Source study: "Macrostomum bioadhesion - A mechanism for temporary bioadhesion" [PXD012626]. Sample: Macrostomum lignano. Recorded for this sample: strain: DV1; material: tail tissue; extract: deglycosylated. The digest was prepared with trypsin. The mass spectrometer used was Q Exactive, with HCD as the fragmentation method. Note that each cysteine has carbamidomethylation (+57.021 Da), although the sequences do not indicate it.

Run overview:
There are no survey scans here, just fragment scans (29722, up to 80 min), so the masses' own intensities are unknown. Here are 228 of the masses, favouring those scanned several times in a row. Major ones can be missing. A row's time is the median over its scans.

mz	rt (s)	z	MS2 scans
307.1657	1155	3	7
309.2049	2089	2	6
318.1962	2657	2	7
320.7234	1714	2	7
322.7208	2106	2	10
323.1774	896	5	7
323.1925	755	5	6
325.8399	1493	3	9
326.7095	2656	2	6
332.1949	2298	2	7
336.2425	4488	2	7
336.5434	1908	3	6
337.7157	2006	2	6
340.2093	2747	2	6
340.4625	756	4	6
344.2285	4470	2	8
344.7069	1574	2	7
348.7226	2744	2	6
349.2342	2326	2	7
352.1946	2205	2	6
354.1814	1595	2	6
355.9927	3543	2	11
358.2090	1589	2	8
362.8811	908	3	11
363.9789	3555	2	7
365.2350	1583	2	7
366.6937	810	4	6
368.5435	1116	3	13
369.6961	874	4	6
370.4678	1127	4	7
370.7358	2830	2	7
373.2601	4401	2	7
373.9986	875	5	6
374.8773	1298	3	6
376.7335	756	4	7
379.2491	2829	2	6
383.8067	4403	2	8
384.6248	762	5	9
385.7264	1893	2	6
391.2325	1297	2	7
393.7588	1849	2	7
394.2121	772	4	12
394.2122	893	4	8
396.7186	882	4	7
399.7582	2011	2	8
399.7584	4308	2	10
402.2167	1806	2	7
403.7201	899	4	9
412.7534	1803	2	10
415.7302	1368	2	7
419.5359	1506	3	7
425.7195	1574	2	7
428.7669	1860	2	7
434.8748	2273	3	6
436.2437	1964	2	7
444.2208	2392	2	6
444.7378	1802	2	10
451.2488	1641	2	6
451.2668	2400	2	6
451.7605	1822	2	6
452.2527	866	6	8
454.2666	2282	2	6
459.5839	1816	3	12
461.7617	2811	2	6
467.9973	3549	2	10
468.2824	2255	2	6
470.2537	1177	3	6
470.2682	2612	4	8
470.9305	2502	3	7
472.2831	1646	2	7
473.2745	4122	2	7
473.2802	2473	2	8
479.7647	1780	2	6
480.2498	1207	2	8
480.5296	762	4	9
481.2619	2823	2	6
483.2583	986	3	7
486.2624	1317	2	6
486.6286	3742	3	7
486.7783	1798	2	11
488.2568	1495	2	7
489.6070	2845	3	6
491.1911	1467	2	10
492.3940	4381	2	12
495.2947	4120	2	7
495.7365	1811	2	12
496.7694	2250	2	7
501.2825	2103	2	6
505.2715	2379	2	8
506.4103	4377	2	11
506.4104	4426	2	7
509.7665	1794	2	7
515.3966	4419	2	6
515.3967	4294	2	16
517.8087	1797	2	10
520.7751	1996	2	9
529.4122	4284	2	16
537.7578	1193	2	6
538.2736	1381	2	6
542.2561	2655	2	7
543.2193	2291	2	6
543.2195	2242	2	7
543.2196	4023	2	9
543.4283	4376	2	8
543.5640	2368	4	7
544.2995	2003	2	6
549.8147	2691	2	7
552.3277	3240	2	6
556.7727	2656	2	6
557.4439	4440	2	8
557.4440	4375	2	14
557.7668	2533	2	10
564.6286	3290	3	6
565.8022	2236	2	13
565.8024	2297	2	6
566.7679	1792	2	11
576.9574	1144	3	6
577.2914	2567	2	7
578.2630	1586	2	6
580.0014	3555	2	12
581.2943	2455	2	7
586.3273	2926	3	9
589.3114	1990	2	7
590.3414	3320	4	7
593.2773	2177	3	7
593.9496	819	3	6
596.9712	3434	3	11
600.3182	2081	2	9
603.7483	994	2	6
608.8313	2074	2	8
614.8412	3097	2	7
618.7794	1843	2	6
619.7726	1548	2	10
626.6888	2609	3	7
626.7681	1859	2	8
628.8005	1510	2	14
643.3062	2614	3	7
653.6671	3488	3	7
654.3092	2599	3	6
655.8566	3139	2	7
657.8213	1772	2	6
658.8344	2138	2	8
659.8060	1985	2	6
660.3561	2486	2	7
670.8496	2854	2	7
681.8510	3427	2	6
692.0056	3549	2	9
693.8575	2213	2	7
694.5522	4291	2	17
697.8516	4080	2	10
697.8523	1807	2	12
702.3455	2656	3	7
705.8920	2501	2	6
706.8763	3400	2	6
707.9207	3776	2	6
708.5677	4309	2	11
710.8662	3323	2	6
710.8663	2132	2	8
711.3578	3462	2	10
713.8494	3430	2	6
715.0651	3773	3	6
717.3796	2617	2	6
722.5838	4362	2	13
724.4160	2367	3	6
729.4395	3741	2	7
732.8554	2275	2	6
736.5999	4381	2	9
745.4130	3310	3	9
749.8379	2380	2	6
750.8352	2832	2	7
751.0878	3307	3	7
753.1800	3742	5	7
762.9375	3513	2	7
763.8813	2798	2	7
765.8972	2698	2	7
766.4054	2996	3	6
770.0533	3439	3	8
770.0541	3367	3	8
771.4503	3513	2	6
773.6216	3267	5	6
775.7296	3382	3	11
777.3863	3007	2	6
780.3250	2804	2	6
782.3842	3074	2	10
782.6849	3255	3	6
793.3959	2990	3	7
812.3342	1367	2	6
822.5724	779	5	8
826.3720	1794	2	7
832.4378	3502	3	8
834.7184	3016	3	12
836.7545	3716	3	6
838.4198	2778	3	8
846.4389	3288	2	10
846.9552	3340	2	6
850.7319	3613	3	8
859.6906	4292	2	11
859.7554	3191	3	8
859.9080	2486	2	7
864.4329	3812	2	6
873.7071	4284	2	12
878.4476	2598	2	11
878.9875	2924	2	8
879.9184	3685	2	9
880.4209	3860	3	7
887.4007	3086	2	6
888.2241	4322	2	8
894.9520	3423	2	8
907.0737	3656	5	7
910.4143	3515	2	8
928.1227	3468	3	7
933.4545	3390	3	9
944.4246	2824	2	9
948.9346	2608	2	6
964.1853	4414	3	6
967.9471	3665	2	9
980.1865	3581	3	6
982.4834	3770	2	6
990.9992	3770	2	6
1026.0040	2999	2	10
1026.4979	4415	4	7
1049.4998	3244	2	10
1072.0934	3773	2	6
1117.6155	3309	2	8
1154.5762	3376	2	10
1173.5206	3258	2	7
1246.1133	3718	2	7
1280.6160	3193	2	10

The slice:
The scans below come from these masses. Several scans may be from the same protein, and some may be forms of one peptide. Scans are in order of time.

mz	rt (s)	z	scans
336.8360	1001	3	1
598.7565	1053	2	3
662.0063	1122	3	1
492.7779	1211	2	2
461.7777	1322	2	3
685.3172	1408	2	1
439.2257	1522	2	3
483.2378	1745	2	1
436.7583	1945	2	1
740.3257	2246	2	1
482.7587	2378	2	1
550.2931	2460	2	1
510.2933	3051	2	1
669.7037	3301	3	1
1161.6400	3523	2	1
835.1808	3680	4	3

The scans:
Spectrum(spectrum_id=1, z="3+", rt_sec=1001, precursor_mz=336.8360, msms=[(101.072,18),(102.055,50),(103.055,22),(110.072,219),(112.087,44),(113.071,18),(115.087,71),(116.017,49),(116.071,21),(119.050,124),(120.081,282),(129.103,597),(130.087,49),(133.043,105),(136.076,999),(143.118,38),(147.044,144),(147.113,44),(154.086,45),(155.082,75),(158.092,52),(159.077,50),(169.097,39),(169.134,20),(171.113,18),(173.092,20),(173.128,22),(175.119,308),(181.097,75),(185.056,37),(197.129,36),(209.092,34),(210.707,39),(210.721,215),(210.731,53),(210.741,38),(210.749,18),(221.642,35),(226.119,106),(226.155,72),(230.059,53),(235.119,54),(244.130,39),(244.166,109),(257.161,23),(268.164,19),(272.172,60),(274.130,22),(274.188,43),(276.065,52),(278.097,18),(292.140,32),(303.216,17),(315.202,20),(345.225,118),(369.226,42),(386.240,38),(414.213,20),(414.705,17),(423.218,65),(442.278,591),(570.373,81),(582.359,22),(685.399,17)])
Candidate: YCDKPAVR
Estimated probability: 99%
Other contenders: none close
Marked peaks:
mz,ion
175.119,y1
274.188,y2
345.225,y3
442.278,y4
221.642,y4(2+)
570.373,y5
685.399,y6
423.218,y7(2+)
158.092,y1-17
257.161,y2-17
414.213,y7-18(2+)
414.705,y7-17(2+)
143.118,int. AV-28
169.097,int. PA
171.113,int. AV
226.155,int. KP
244.130,int. DK
268.164,int. PAV
276.065,int. CD
112.087,immonium R-17
133.043,immonium C(cam)
136.076,immonium Y

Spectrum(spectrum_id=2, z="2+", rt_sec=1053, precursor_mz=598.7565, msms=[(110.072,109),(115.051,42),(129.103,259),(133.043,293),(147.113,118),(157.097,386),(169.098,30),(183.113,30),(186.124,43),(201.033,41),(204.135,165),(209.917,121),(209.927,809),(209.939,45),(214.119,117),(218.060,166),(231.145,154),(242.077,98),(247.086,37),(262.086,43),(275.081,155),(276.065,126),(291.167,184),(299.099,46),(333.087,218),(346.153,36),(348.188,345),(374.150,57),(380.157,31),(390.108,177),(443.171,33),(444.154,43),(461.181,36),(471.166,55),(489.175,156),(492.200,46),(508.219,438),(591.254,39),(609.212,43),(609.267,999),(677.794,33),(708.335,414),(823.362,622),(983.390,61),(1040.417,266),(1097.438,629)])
Candidate: unknown

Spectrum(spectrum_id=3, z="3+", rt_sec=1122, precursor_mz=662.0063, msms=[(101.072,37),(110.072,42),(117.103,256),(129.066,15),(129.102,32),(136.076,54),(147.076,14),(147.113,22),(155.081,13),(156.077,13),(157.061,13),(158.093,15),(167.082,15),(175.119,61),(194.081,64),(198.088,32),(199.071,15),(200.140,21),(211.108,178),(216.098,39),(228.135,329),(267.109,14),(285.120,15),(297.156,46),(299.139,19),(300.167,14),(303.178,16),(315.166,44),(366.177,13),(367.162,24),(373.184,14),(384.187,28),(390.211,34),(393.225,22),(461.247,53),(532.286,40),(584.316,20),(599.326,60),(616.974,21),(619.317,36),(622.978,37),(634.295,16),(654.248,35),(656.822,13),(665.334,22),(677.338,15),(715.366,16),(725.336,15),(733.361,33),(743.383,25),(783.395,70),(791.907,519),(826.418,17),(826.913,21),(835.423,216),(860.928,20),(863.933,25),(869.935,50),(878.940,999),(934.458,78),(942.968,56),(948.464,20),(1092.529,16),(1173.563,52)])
Candidate: VQSSPGVRPAGSGANSAASGAR
Estimated probability: 99%
Other contenders: none close
Marked peaks:
mz,ion
175.119,y1
303.178,y3
390.211,y4
461.247,y5
532.286,y6
619.317,y7
733.361,y8
1173.563,y14
665.334,y15(2+)
743.383,y17(2+)
791.907,y18(2+)
835.423,y19(2+)
878.940,y20(2+)
942.968,y21(2+)
228.135,b2
315.166,b3
869.935,b20(2+)
158.093,y1-17
373.184,y4-17
656.822,y15-17(2+)
783.395,y18-17(2+)
826.418,y19-18(2+)
826.913,y19-17(2+)
934.458,y21-17(2+)
211.108,b2-17
297.156,b3-18
384.187,b4-18
860.928,b20-18(2+)
200.140,a2
129.066,int. AG
155.081,int. PG
198.088,int. QS-18
216.098,int. QS
101.072,immonium Q

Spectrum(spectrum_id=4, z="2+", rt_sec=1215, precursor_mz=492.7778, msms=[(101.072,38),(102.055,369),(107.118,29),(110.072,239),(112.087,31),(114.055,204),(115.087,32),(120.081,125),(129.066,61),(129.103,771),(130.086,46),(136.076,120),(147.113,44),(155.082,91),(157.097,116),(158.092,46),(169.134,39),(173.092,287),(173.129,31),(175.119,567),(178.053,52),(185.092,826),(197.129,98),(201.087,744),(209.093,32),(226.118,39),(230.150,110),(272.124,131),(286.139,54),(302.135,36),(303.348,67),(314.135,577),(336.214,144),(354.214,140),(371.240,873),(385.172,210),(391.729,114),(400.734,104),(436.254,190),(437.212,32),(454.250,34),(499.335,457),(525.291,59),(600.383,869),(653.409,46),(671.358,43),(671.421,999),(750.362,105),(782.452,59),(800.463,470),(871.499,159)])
Candidate: [Acetyl]-AAEATKPVR
Estimated probability: 99%
Other contenders: none close
Marked peaks:
mz,ion
175.119,y1
371.240,y3
499.335,y4
600.383,y5
671.421,y6
336.214,y6(2+)
800.463,y7
400.734,y7(2+)
871.499,y8
436.254,y8(2+)
114.055,b1
185.092,b2
314.135,b3
385.172,b4
158.092,y1-17
354.214,y3-17
653.409,y6-18
782.452,y7-18
391.729,y7-18(2+)
157.097,a2
286.139,a3
155.082,int. AT-18
169.134,int. PV-28
173.092,int. AT
197.129,int. PV
201.087,int. AE
230.150,int. TK
272.124,int. AEA
302.135,int. EAT
102.055,immonium E
112.087,immonium R-17

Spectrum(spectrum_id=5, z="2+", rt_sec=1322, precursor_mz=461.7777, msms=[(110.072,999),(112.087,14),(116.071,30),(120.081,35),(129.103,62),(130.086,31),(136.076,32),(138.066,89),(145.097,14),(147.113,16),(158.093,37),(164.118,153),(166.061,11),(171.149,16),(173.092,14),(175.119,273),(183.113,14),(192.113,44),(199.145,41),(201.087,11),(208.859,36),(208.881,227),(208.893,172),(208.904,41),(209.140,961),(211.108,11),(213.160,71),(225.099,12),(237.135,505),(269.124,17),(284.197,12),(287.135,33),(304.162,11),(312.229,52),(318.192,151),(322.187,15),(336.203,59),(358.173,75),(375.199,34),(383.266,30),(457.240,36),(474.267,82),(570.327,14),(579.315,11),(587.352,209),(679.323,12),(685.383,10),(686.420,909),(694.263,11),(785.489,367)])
Candidate: HVVIVAER
Estimated probability: 99%
Other contenders: none close
Marked peaks:
mz,ion
175.119,y1
304.162,y2
375.199,y3
474.267,y4
587.352,y5
686.420,y6
785.489,y7
237.135,b2
336.203,b3
158.093,y1-17
287.135,y2-17
358.173,y3-17
457.240,y4-17
570.327,y5-17
318.192,b3-18
209.140,a2
171.149,int. VV-28
173.092,int. AE-28
199.145,int. VV
201.087,int. AE
213.160,int. VI
284.197,int. IVA
312.229,int. VVI
383.266,int. VIVA
110.072,immonium H
112.087,immonium R-17

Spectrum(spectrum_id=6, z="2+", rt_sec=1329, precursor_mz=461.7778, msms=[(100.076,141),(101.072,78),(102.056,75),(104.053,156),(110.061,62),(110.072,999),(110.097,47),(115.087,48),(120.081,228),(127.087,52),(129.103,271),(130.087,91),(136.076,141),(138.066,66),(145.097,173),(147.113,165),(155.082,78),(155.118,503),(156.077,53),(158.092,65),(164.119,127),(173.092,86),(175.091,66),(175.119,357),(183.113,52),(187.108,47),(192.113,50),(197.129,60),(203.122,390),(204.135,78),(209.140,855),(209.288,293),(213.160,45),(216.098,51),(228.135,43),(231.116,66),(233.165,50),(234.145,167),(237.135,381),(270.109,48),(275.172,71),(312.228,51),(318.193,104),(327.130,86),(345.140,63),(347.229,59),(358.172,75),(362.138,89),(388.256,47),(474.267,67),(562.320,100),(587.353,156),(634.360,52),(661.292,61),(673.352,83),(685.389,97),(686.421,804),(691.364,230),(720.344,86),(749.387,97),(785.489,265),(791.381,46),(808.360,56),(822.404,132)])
Same precursor as scan 5 and at about the same time. The peaks in common include that scan's b2, y1, y4, y5, y6 and y7.
Candidate: HVVIVAER
Estimated probability: 99%
Other contenders: none close
Marked peaks:
mz,ion
175.119,y1
474.267,y4
587.353,y5
686.421,y6
785.489,y7
237.135,b2
158.092,y1-17
358.172,y3-17
318.193,b3-18
209.140,a2
213.160,int. VI
312.228,int. VVI
102.056,immonium E
110.072,immonium H

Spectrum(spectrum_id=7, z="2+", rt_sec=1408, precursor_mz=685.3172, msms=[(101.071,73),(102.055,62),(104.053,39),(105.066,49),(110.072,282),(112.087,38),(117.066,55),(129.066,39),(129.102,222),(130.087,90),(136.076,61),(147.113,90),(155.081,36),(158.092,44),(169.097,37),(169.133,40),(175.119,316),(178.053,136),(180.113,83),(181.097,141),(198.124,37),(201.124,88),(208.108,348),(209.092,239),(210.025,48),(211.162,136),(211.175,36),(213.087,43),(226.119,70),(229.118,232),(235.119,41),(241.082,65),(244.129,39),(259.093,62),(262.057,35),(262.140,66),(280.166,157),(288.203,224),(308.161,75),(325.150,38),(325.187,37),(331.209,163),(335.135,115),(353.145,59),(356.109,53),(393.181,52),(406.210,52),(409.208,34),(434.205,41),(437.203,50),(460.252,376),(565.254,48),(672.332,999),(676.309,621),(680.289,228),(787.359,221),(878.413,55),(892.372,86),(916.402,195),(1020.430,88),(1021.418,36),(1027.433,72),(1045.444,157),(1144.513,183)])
Candidate: QPVEEDPDEGVR
Estimated probability: 99%
Other contenders: none close
Marked peaks:
mz,ion
175.119,y1
331.209,y3
460.252,y4
672.332,y6
787.359,y7
916.402,y8
1045.444,y9
1144.513,y10
226.119,b2
325.187,b3
158.092,y1-17
1027.433,y9-18
208.108,b2-18
209.092,b2-17
308.161,b3-17
437.203,b4-17
680.289,b6-18
892.372,b8-18
1021.418,b9-18
101.071,a1
198.124,a2
676.309,p-18(2+)
201.124,int. VE-28
213.087,int. DP
229.118,int. VE
241.082,int. EE-18
259.093,int. EE
102.055,immonium E
112.087,immonium R-17

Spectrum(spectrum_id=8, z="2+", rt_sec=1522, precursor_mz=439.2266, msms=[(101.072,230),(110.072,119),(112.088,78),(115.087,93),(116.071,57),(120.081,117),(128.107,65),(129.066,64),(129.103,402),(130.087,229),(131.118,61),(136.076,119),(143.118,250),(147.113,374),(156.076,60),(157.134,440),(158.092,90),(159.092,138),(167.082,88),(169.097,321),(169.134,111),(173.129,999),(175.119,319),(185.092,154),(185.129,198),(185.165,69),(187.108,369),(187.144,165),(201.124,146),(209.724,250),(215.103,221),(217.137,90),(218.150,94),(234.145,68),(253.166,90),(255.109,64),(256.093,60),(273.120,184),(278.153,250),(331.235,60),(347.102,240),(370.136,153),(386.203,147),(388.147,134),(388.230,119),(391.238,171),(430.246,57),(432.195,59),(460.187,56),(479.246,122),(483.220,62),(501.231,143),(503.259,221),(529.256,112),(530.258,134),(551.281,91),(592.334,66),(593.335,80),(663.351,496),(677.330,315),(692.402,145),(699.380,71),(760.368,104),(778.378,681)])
Candidate: VDGSQLMK
Estimated probability: 99%
Other contenders: none close
Marked peaks:
mz,ion
147.113,y1
278.153,y2
391.238,y3
663.351,y6
778.378,y7
215.103,b2
129.103,y1-18
130.087,y1-17
760.368,y7-18
187.108,a2
255.109,int. GSQ-18
273.120,int. GSQ
386.203,int. GSQL
388.147,int. DGSQ
101.072,immonium Q

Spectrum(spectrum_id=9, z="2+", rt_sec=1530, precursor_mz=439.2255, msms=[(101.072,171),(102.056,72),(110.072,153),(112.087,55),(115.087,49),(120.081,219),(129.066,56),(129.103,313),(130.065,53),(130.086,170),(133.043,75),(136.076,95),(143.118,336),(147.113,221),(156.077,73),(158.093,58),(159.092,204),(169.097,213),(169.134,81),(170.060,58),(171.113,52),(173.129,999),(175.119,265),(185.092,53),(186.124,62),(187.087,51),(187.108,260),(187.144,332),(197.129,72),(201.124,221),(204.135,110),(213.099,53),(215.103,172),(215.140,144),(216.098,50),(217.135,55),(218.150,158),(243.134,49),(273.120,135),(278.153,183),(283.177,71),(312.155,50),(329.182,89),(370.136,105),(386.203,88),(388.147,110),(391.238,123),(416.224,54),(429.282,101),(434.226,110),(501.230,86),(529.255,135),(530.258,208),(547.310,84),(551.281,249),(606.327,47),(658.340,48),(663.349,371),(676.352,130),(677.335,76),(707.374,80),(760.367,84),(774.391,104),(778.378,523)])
Same precursor as scan 8 and at about the same time. Recurring here: scan 8's b2, y1, y2, y3, y6 and y7.
Candidate: VDGSQLMK
Estimated probability: 99%
Other contenders: none close
Marked peaks:
mz,ion
147.113,y1
278.153,y2
391.238,y3
606.327,y5
663.349,y6
778.378,y7
215.103,b2
129.103,y1-18
130.086,y1-17
760.367,y7-18
187.108,a2
273.120,int. GSQ
329.182,int. SQL
386.203,int. GSQL
388.147,int. DGSQ
101.072,immonium Q

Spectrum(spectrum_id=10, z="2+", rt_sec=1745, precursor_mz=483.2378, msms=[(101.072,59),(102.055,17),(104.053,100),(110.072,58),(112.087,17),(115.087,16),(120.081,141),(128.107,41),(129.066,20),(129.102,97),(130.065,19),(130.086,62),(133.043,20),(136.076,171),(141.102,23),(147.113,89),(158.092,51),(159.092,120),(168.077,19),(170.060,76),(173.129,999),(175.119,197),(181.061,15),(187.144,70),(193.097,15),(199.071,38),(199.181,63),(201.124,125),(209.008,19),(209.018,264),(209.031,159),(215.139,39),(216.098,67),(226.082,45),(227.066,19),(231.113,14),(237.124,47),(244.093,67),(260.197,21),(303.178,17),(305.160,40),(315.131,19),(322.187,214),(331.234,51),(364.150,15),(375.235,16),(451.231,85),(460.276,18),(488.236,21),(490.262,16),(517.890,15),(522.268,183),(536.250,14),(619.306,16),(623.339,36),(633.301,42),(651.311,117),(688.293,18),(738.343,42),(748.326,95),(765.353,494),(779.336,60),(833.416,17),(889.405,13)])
Candidate: SLNEAEFR
Estimated probability: 99%
Other contenders: none close
Marked peaks:
mz,ion
175.119,y1
322.187,y2
451.231,y3
522.268,y4
651.311,y5
765.353,y6
201.124,b2
158.092,y1-17
305.160,y2-17
633.301,y5-18
748.326,y6-17
173.129,a2
216.098,int. NE-28
226.082,int. NE-18
244.093,int. NE
315.131,int. NEA
102.055,immonium E
112.087,immonium R-17
120.081,immonium F

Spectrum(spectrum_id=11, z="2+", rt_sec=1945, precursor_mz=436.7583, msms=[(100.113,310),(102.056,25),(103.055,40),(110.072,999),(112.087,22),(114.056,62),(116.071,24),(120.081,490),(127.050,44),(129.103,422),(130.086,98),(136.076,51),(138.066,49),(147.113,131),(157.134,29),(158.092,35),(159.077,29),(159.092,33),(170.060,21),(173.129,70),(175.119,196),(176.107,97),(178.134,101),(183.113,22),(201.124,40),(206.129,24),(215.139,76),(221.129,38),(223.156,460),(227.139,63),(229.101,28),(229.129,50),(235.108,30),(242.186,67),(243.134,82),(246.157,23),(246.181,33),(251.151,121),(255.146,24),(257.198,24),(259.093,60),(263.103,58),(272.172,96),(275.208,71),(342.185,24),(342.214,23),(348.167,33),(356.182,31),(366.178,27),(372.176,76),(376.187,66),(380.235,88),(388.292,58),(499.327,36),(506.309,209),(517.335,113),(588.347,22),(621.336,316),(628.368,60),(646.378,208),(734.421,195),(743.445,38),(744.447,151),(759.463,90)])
Candidate: [Acetyl]-ALEELKK
Estimated probability: 99%
Other contenders: none close
Marked peaks:
mz,ion
147.113,y1
275.208,y2
388.292,y3
517.335,y4
646.378,y5
759.463,y6
380.235,y6(2+)
114.056,b1
227.139,b2
356.182,b3
129.103,y1-18
130.086,y1-17
257.198,y2-18
499.327,y4-18
628.368,y5-18
102.056,immonium E

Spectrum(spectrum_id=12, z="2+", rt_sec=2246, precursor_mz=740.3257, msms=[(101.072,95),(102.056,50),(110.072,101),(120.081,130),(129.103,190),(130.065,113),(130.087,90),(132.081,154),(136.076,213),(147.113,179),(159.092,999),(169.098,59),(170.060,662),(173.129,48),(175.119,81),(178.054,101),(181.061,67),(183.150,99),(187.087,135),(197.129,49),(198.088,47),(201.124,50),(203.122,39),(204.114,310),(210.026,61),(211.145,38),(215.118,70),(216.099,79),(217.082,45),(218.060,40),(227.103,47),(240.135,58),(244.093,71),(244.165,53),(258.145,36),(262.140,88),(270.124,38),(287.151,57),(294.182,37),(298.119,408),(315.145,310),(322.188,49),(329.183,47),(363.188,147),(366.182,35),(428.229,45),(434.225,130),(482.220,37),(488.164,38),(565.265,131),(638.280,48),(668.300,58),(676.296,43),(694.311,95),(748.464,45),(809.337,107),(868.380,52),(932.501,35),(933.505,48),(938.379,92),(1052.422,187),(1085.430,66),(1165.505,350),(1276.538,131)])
Candidate: WQLNEDEMATDK
Estimated probability: 99%
Other contenders: none close
Marked peaks:
mz,ion
147.113,y1
262.140,y2
363.188,y3
434.225,y4
565.265,y5
694.311,y6
809.337,y7
938.379,y8
1052.422,y9
1165.505,y10
315.145,b2
428.229,b3
129.103,y1-18
130.087,y1-17
676.296,y6-18
1276.538,y11-17
638.280,y11-18(2+)
298.119,b2-17
287.151,a2
216.099,int. NE-28
217.082,int. TD
244.093,int. NE
488.164,int. NEDE
101.072,immonium Q
102.056,immonium E
159.092,immonium W

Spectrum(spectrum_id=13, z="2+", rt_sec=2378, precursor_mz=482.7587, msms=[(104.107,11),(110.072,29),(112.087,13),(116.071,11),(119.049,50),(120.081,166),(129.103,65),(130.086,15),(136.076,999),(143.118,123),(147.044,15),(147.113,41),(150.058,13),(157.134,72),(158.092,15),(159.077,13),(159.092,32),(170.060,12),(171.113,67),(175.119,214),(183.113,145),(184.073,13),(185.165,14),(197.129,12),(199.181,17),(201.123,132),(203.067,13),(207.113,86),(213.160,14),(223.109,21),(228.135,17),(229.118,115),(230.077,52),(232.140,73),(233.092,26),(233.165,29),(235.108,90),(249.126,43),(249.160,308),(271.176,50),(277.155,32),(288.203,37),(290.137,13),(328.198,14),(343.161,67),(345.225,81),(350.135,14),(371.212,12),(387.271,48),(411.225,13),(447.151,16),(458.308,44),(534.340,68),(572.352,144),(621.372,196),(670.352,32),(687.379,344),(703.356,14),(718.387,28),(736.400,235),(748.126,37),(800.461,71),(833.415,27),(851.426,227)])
Candidate: LDDSFVIR
Estimated probability: 99%
Other contenders: none close
Marked peaks:
mz,ion
175.119,y1
288.203,y2
387.271,y3
534.340,y4
621.372,y5
736.400,y6
851.426,y7
229.118,b2
158.092,y1-17
271.176,y2-17
718.387,y6-18
833.415,y7-18
201.123,a2
350.135,int. DSF
112.087,immonium R-17
120.081,immonium F

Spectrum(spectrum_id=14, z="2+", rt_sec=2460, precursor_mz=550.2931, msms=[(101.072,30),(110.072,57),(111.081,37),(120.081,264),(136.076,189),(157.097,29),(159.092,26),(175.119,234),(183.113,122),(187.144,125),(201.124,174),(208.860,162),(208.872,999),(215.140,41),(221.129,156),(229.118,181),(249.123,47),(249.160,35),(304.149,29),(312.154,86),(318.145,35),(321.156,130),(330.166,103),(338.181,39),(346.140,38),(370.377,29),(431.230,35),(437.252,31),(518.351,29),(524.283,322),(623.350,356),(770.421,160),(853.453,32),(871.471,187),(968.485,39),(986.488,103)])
Candidate: LDTFVSVYR
Estimated probability: 99%
Other contenders: none close
Marked peaks:
mz,ion
175.119,y1
338.181,y2
437.252,y3
524.283,y4
623.350,y5
770.421,y6
871.471,y7
986.488,y8
229.118,b2
330.166,b3
321.156,y2-17
853.453,y7-18
968.485,y8-18
312.154,b3-18
201.124,a2
221.129,int. TF-28
249.123,int. TF
120.081,immonium F
136.076,immonium Y

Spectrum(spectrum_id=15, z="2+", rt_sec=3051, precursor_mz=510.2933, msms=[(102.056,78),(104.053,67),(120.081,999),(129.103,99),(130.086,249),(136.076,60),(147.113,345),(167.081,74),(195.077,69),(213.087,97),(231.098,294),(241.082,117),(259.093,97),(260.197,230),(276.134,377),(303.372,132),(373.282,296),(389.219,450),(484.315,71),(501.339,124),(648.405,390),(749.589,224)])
Candidate: EEIFQLLK
Estimated probability: 98%
Other contenders: none close
Marked peaks:
mz,ion
147.113,y1
260.197,y2
373.282,y3
501.339,y4
648.405,y5
259.093,b2
129.103,y1-18
130.086,y1-17
484.315,y4-17
241.082,b2-18
102.056,a1
231.098,a2
276.134,int. FQ
389.219,int. IFQ
120.081,immonium F

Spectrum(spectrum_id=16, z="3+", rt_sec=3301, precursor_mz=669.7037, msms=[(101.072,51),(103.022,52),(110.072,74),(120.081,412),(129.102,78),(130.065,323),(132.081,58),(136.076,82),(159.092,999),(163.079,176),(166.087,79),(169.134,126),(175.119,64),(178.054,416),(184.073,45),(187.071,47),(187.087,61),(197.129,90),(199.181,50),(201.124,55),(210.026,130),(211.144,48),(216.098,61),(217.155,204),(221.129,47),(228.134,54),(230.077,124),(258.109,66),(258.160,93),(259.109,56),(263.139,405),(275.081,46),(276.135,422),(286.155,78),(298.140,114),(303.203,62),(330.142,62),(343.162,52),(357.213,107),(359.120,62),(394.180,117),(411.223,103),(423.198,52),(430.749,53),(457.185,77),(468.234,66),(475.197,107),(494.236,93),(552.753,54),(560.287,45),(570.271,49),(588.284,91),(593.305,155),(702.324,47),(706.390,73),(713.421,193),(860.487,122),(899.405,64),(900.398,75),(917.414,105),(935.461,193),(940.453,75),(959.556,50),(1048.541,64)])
Candidate: AVHDAVLNDLVFPAEIVGK
Estimated probability: 99%
Other contenders: none close
Marked peaks:
mz,ion
303.203,y3
713.421,y7
357.213,y7(2+)
860.487,y8
430.749,y8(2+)
959.556,y9
423.198,b4
494.236,b5
593.305,b6
706.390,b7
935.461,b9
468.234,b9(2+)
1048.541,b10
129.102,y1-18
298.140,int. PAE
343.162,int. LND
411.223,int. PAEI
110.072,immonium H
120.081,immonium F

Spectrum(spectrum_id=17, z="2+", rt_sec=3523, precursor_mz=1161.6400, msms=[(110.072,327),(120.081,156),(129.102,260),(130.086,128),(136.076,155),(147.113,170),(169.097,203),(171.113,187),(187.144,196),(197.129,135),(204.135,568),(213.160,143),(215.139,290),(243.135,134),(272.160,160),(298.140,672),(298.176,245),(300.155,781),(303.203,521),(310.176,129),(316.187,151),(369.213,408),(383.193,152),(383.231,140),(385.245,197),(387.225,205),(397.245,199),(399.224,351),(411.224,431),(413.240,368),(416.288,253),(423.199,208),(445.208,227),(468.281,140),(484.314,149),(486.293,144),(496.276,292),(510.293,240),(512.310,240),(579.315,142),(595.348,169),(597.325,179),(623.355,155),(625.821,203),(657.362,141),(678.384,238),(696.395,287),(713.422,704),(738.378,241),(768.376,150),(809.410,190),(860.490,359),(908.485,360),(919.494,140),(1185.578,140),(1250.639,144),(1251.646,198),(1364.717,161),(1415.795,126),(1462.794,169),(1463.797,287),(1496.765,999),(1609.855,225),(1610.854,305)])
Relative to scan 16, the neutral mass is about 315.18 Da heavier. Shared peaks include that scan's y3, y7 and y8. Shifted by that mass, divided by the ion's charge: that scan's b4 to 738.378 (b7 here), b5 to 809.410 (b8 here), b6 to 908.485 (b9 here), b9 to 1250.639 (b12 here), b9(2+) to 625.821 (b12(2+) here).
Candidate: TLTAVHDAVLNDLVFPAEIVGK
Estimated probability: 99%
Other contenders: none close
Marked peaks:
mz,ion
147.113,y1
204.135,y2
303.203,y3
416.288,y4
713.422,y7
860.490,y8
215.139,b2
316.187,b3
387.225,b4
486.293,b5
623.355,b6
738.378,b7
809.410,b8
908.485,b9
1250.639,b12
625.821,b12(2+)
1462.794,b14
1609.855,b15
129.102,y1-18
130.086,y1-17
696.395,y7-17
197.129,b2-18
298.176,b3-18
369.213,b4-18
468.281,b5-18
187.144,a2
169.097,int. PA
171.113,int. AV
213.160,int. VL
243.135,int. EI
272.160,int. TAV
298.140,int. PAE
385.245,int. LTAV
399.224,int. DAVL
411.224,int. PAEI
413.240,int. AEIV
423.199,int. AVHD
445.208,int. FPAE
510.293,int. PAEIV
110.072,immonium H
120.081,immonium F
1251.646,b12 isotope
1463.797,b14 isotope
1610.854,b15 isotope

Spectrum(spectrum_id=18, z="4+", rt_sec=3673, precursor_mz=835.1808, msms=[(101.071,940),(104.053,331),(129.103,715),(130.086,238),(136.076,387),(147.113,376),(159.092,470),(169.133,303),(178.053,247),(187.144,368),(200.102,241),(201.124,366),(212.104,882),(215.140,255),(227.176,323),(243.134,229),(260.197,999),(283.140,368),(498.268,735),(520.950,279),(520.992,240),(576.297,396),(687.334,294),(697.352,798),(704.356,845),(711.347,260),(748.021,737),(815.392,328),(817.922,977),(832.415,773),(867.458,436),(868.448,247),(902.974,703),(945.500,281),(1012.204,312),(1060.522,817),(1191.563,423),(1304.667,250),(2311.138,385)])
Candidate: KGPGSAPDKPTDLELQVAQTLMDLQQNSDLK
Estimated probability: 90%
Other contenders: none close
Marked peaks:
mz,ion
147.113,y1
260.197,y2
576.297,y5
704.356,y6
832.415,y7
945.500,y8
1060.522,y9
1191.563,y10
498.268,b6
697.352,b14(2+)
817.922,b16(2+)
867.458,b17(2+)
902.974,b18(2+)
129.103,y1-18
130.086,y1-17
687.334,y6-17
815.392,y7-17
187.144,int. TL-28
200.102,int. AQ
212.104,int. GPG
215.140,int. TL
243.134,int. LE
101.071,immonium Q
104.053,immonium M

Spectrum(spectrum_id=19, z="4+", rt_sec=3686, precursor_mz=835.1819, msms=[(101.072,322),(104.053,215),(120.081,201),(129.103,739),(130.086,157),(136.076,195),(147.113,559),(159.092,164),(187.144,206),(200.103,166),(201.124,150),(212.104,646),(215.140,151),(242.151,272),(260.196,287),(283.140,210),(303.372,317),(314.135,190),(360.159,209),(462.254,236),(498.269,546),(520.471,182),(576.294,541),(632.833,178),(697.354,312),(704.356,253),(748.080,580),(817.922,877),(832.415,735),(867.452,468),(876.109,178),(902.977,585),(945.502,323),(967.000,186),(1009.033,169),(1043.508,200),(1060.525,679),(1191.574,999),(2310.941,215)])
Same precursor as scan 18 and at about the same time. Shared peaks include scan 18's y1, y2, y5, y6, y7, y8, y9 and y10.
Candidate: KGPGSAPDKPTDLELQVAQTLMDLQQNSDLK
Estimated probability: 99%
Other contenders: none close
Marked peaks:
mz,ion
147.113,y1
260.196,y2
462.254,y4
576.294,y5
704.356,y6
832.415,y7
945.502,y8
1060.525,y9
1191.574,y10
498.269,b6
632.833,b13(2+)
697.354,b14(2+)
817.922,b16(2+)
867.452,b17(2+)
902.977,b18(2+)
967.000,b19(2+)
129.103,y1-18
130.086,y1-17
1043.508,y9-17
1009.033,b20-17(2+)
187.144,int. TL-28
200.103,int. AQ
212.104,int. GPG
215.140,int. TL
242.151,int. LQ
314.135,int. PTD
360.159,int. LMD
101.072,immonium Q
104.053,immonium M

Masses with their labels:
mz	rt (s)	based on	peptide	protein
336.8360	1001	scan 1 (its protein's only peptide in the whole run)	YCDKPAVR	AMOP domain-containing protein (A0A267F5K1) (rests on one peptide)
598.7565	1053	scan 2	no label	-
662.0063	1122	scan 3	VQSSPGVRPAGSGANSAASGAR	RPN13_C domain-containing protein (A0A1I8J7K0)
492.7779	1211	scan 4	[Acetyl]-AAEATKPVR	Adenylate kinase 7 (A0A267EVK4)
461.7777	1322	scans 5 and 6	HVVIVAER	40S ribosomal protein S7 (A0A267H1R3)
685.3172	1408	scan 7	QPVEEDPDEGVR	EF-hand domain-containing protein (A0A1I8HAK2)
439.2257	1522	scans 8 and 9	VDGSQLMK	40S ribosomal protein S7 (A0A267H1R3)
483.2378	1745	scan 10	SLNEAEFR	Transaldolase (A0A1I8HFP3)
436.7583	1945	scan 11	[Acetyl]-ALEELKK	Transaldolase (A0A1I8HFP3)
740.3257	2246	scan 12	WQLNEDEMATDK	Transaldolase (A0A1I8HFP3)
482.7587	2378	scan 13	LDDSFVIR	Adenylate kinase 7 (A0A267EVK4)
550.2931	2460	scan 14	LDTFVSVYR	40S ribosomal protein S7 (A0A267H1R3)
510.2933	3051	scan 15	EEIFQLLK	EF-hand domain-containing protein (A0A1I8HAK2)
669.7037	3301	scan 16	AVHDAVLNDLVFPAEIVGK	40S ribosomal protein S7 (A0A267H1R3)
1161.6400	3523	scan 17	TLTAVHDAVLNDLVFPAEIVGK	40S ribosomal protein S7 (A0A267H1R3)
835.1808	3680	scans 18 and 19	KGPGSAPDKPTDLELQVAQTLMDLQQNSDLK	40S ribosomal protein S7 (A0A267H1R3)

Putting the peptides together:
- Scans 4 and 13: 2 peptides of Adenylate kinase 7 (BOX15_Mlig018534g2, A0A267EVK4). These scans cover residues 2-10 and 436-443 of its 703 residues.
- Scans 5, 6, 8, 9, 14, 16, 17, 18 and 19: 6 peptides of 40S ribosomal protein S7 (BOX15_Mlig026494g2, A0A267H1R3). These scans cover residues 27-57, 111-118, 141-162, 168-175 and 190-198 of its 214 residues.
- Scans 7 and 15: 2 peptides of EF-hand domain-containing protein (A0A1I8HAK2). These scans cover residues 143-150 and 156-167 of its 239 residues.
- Scans 10, 11 and 12: 3 peptides of Transaldolase (A0A1I8HFP3). These scans cover residues 2-8 and 269-288 of its 317 residues.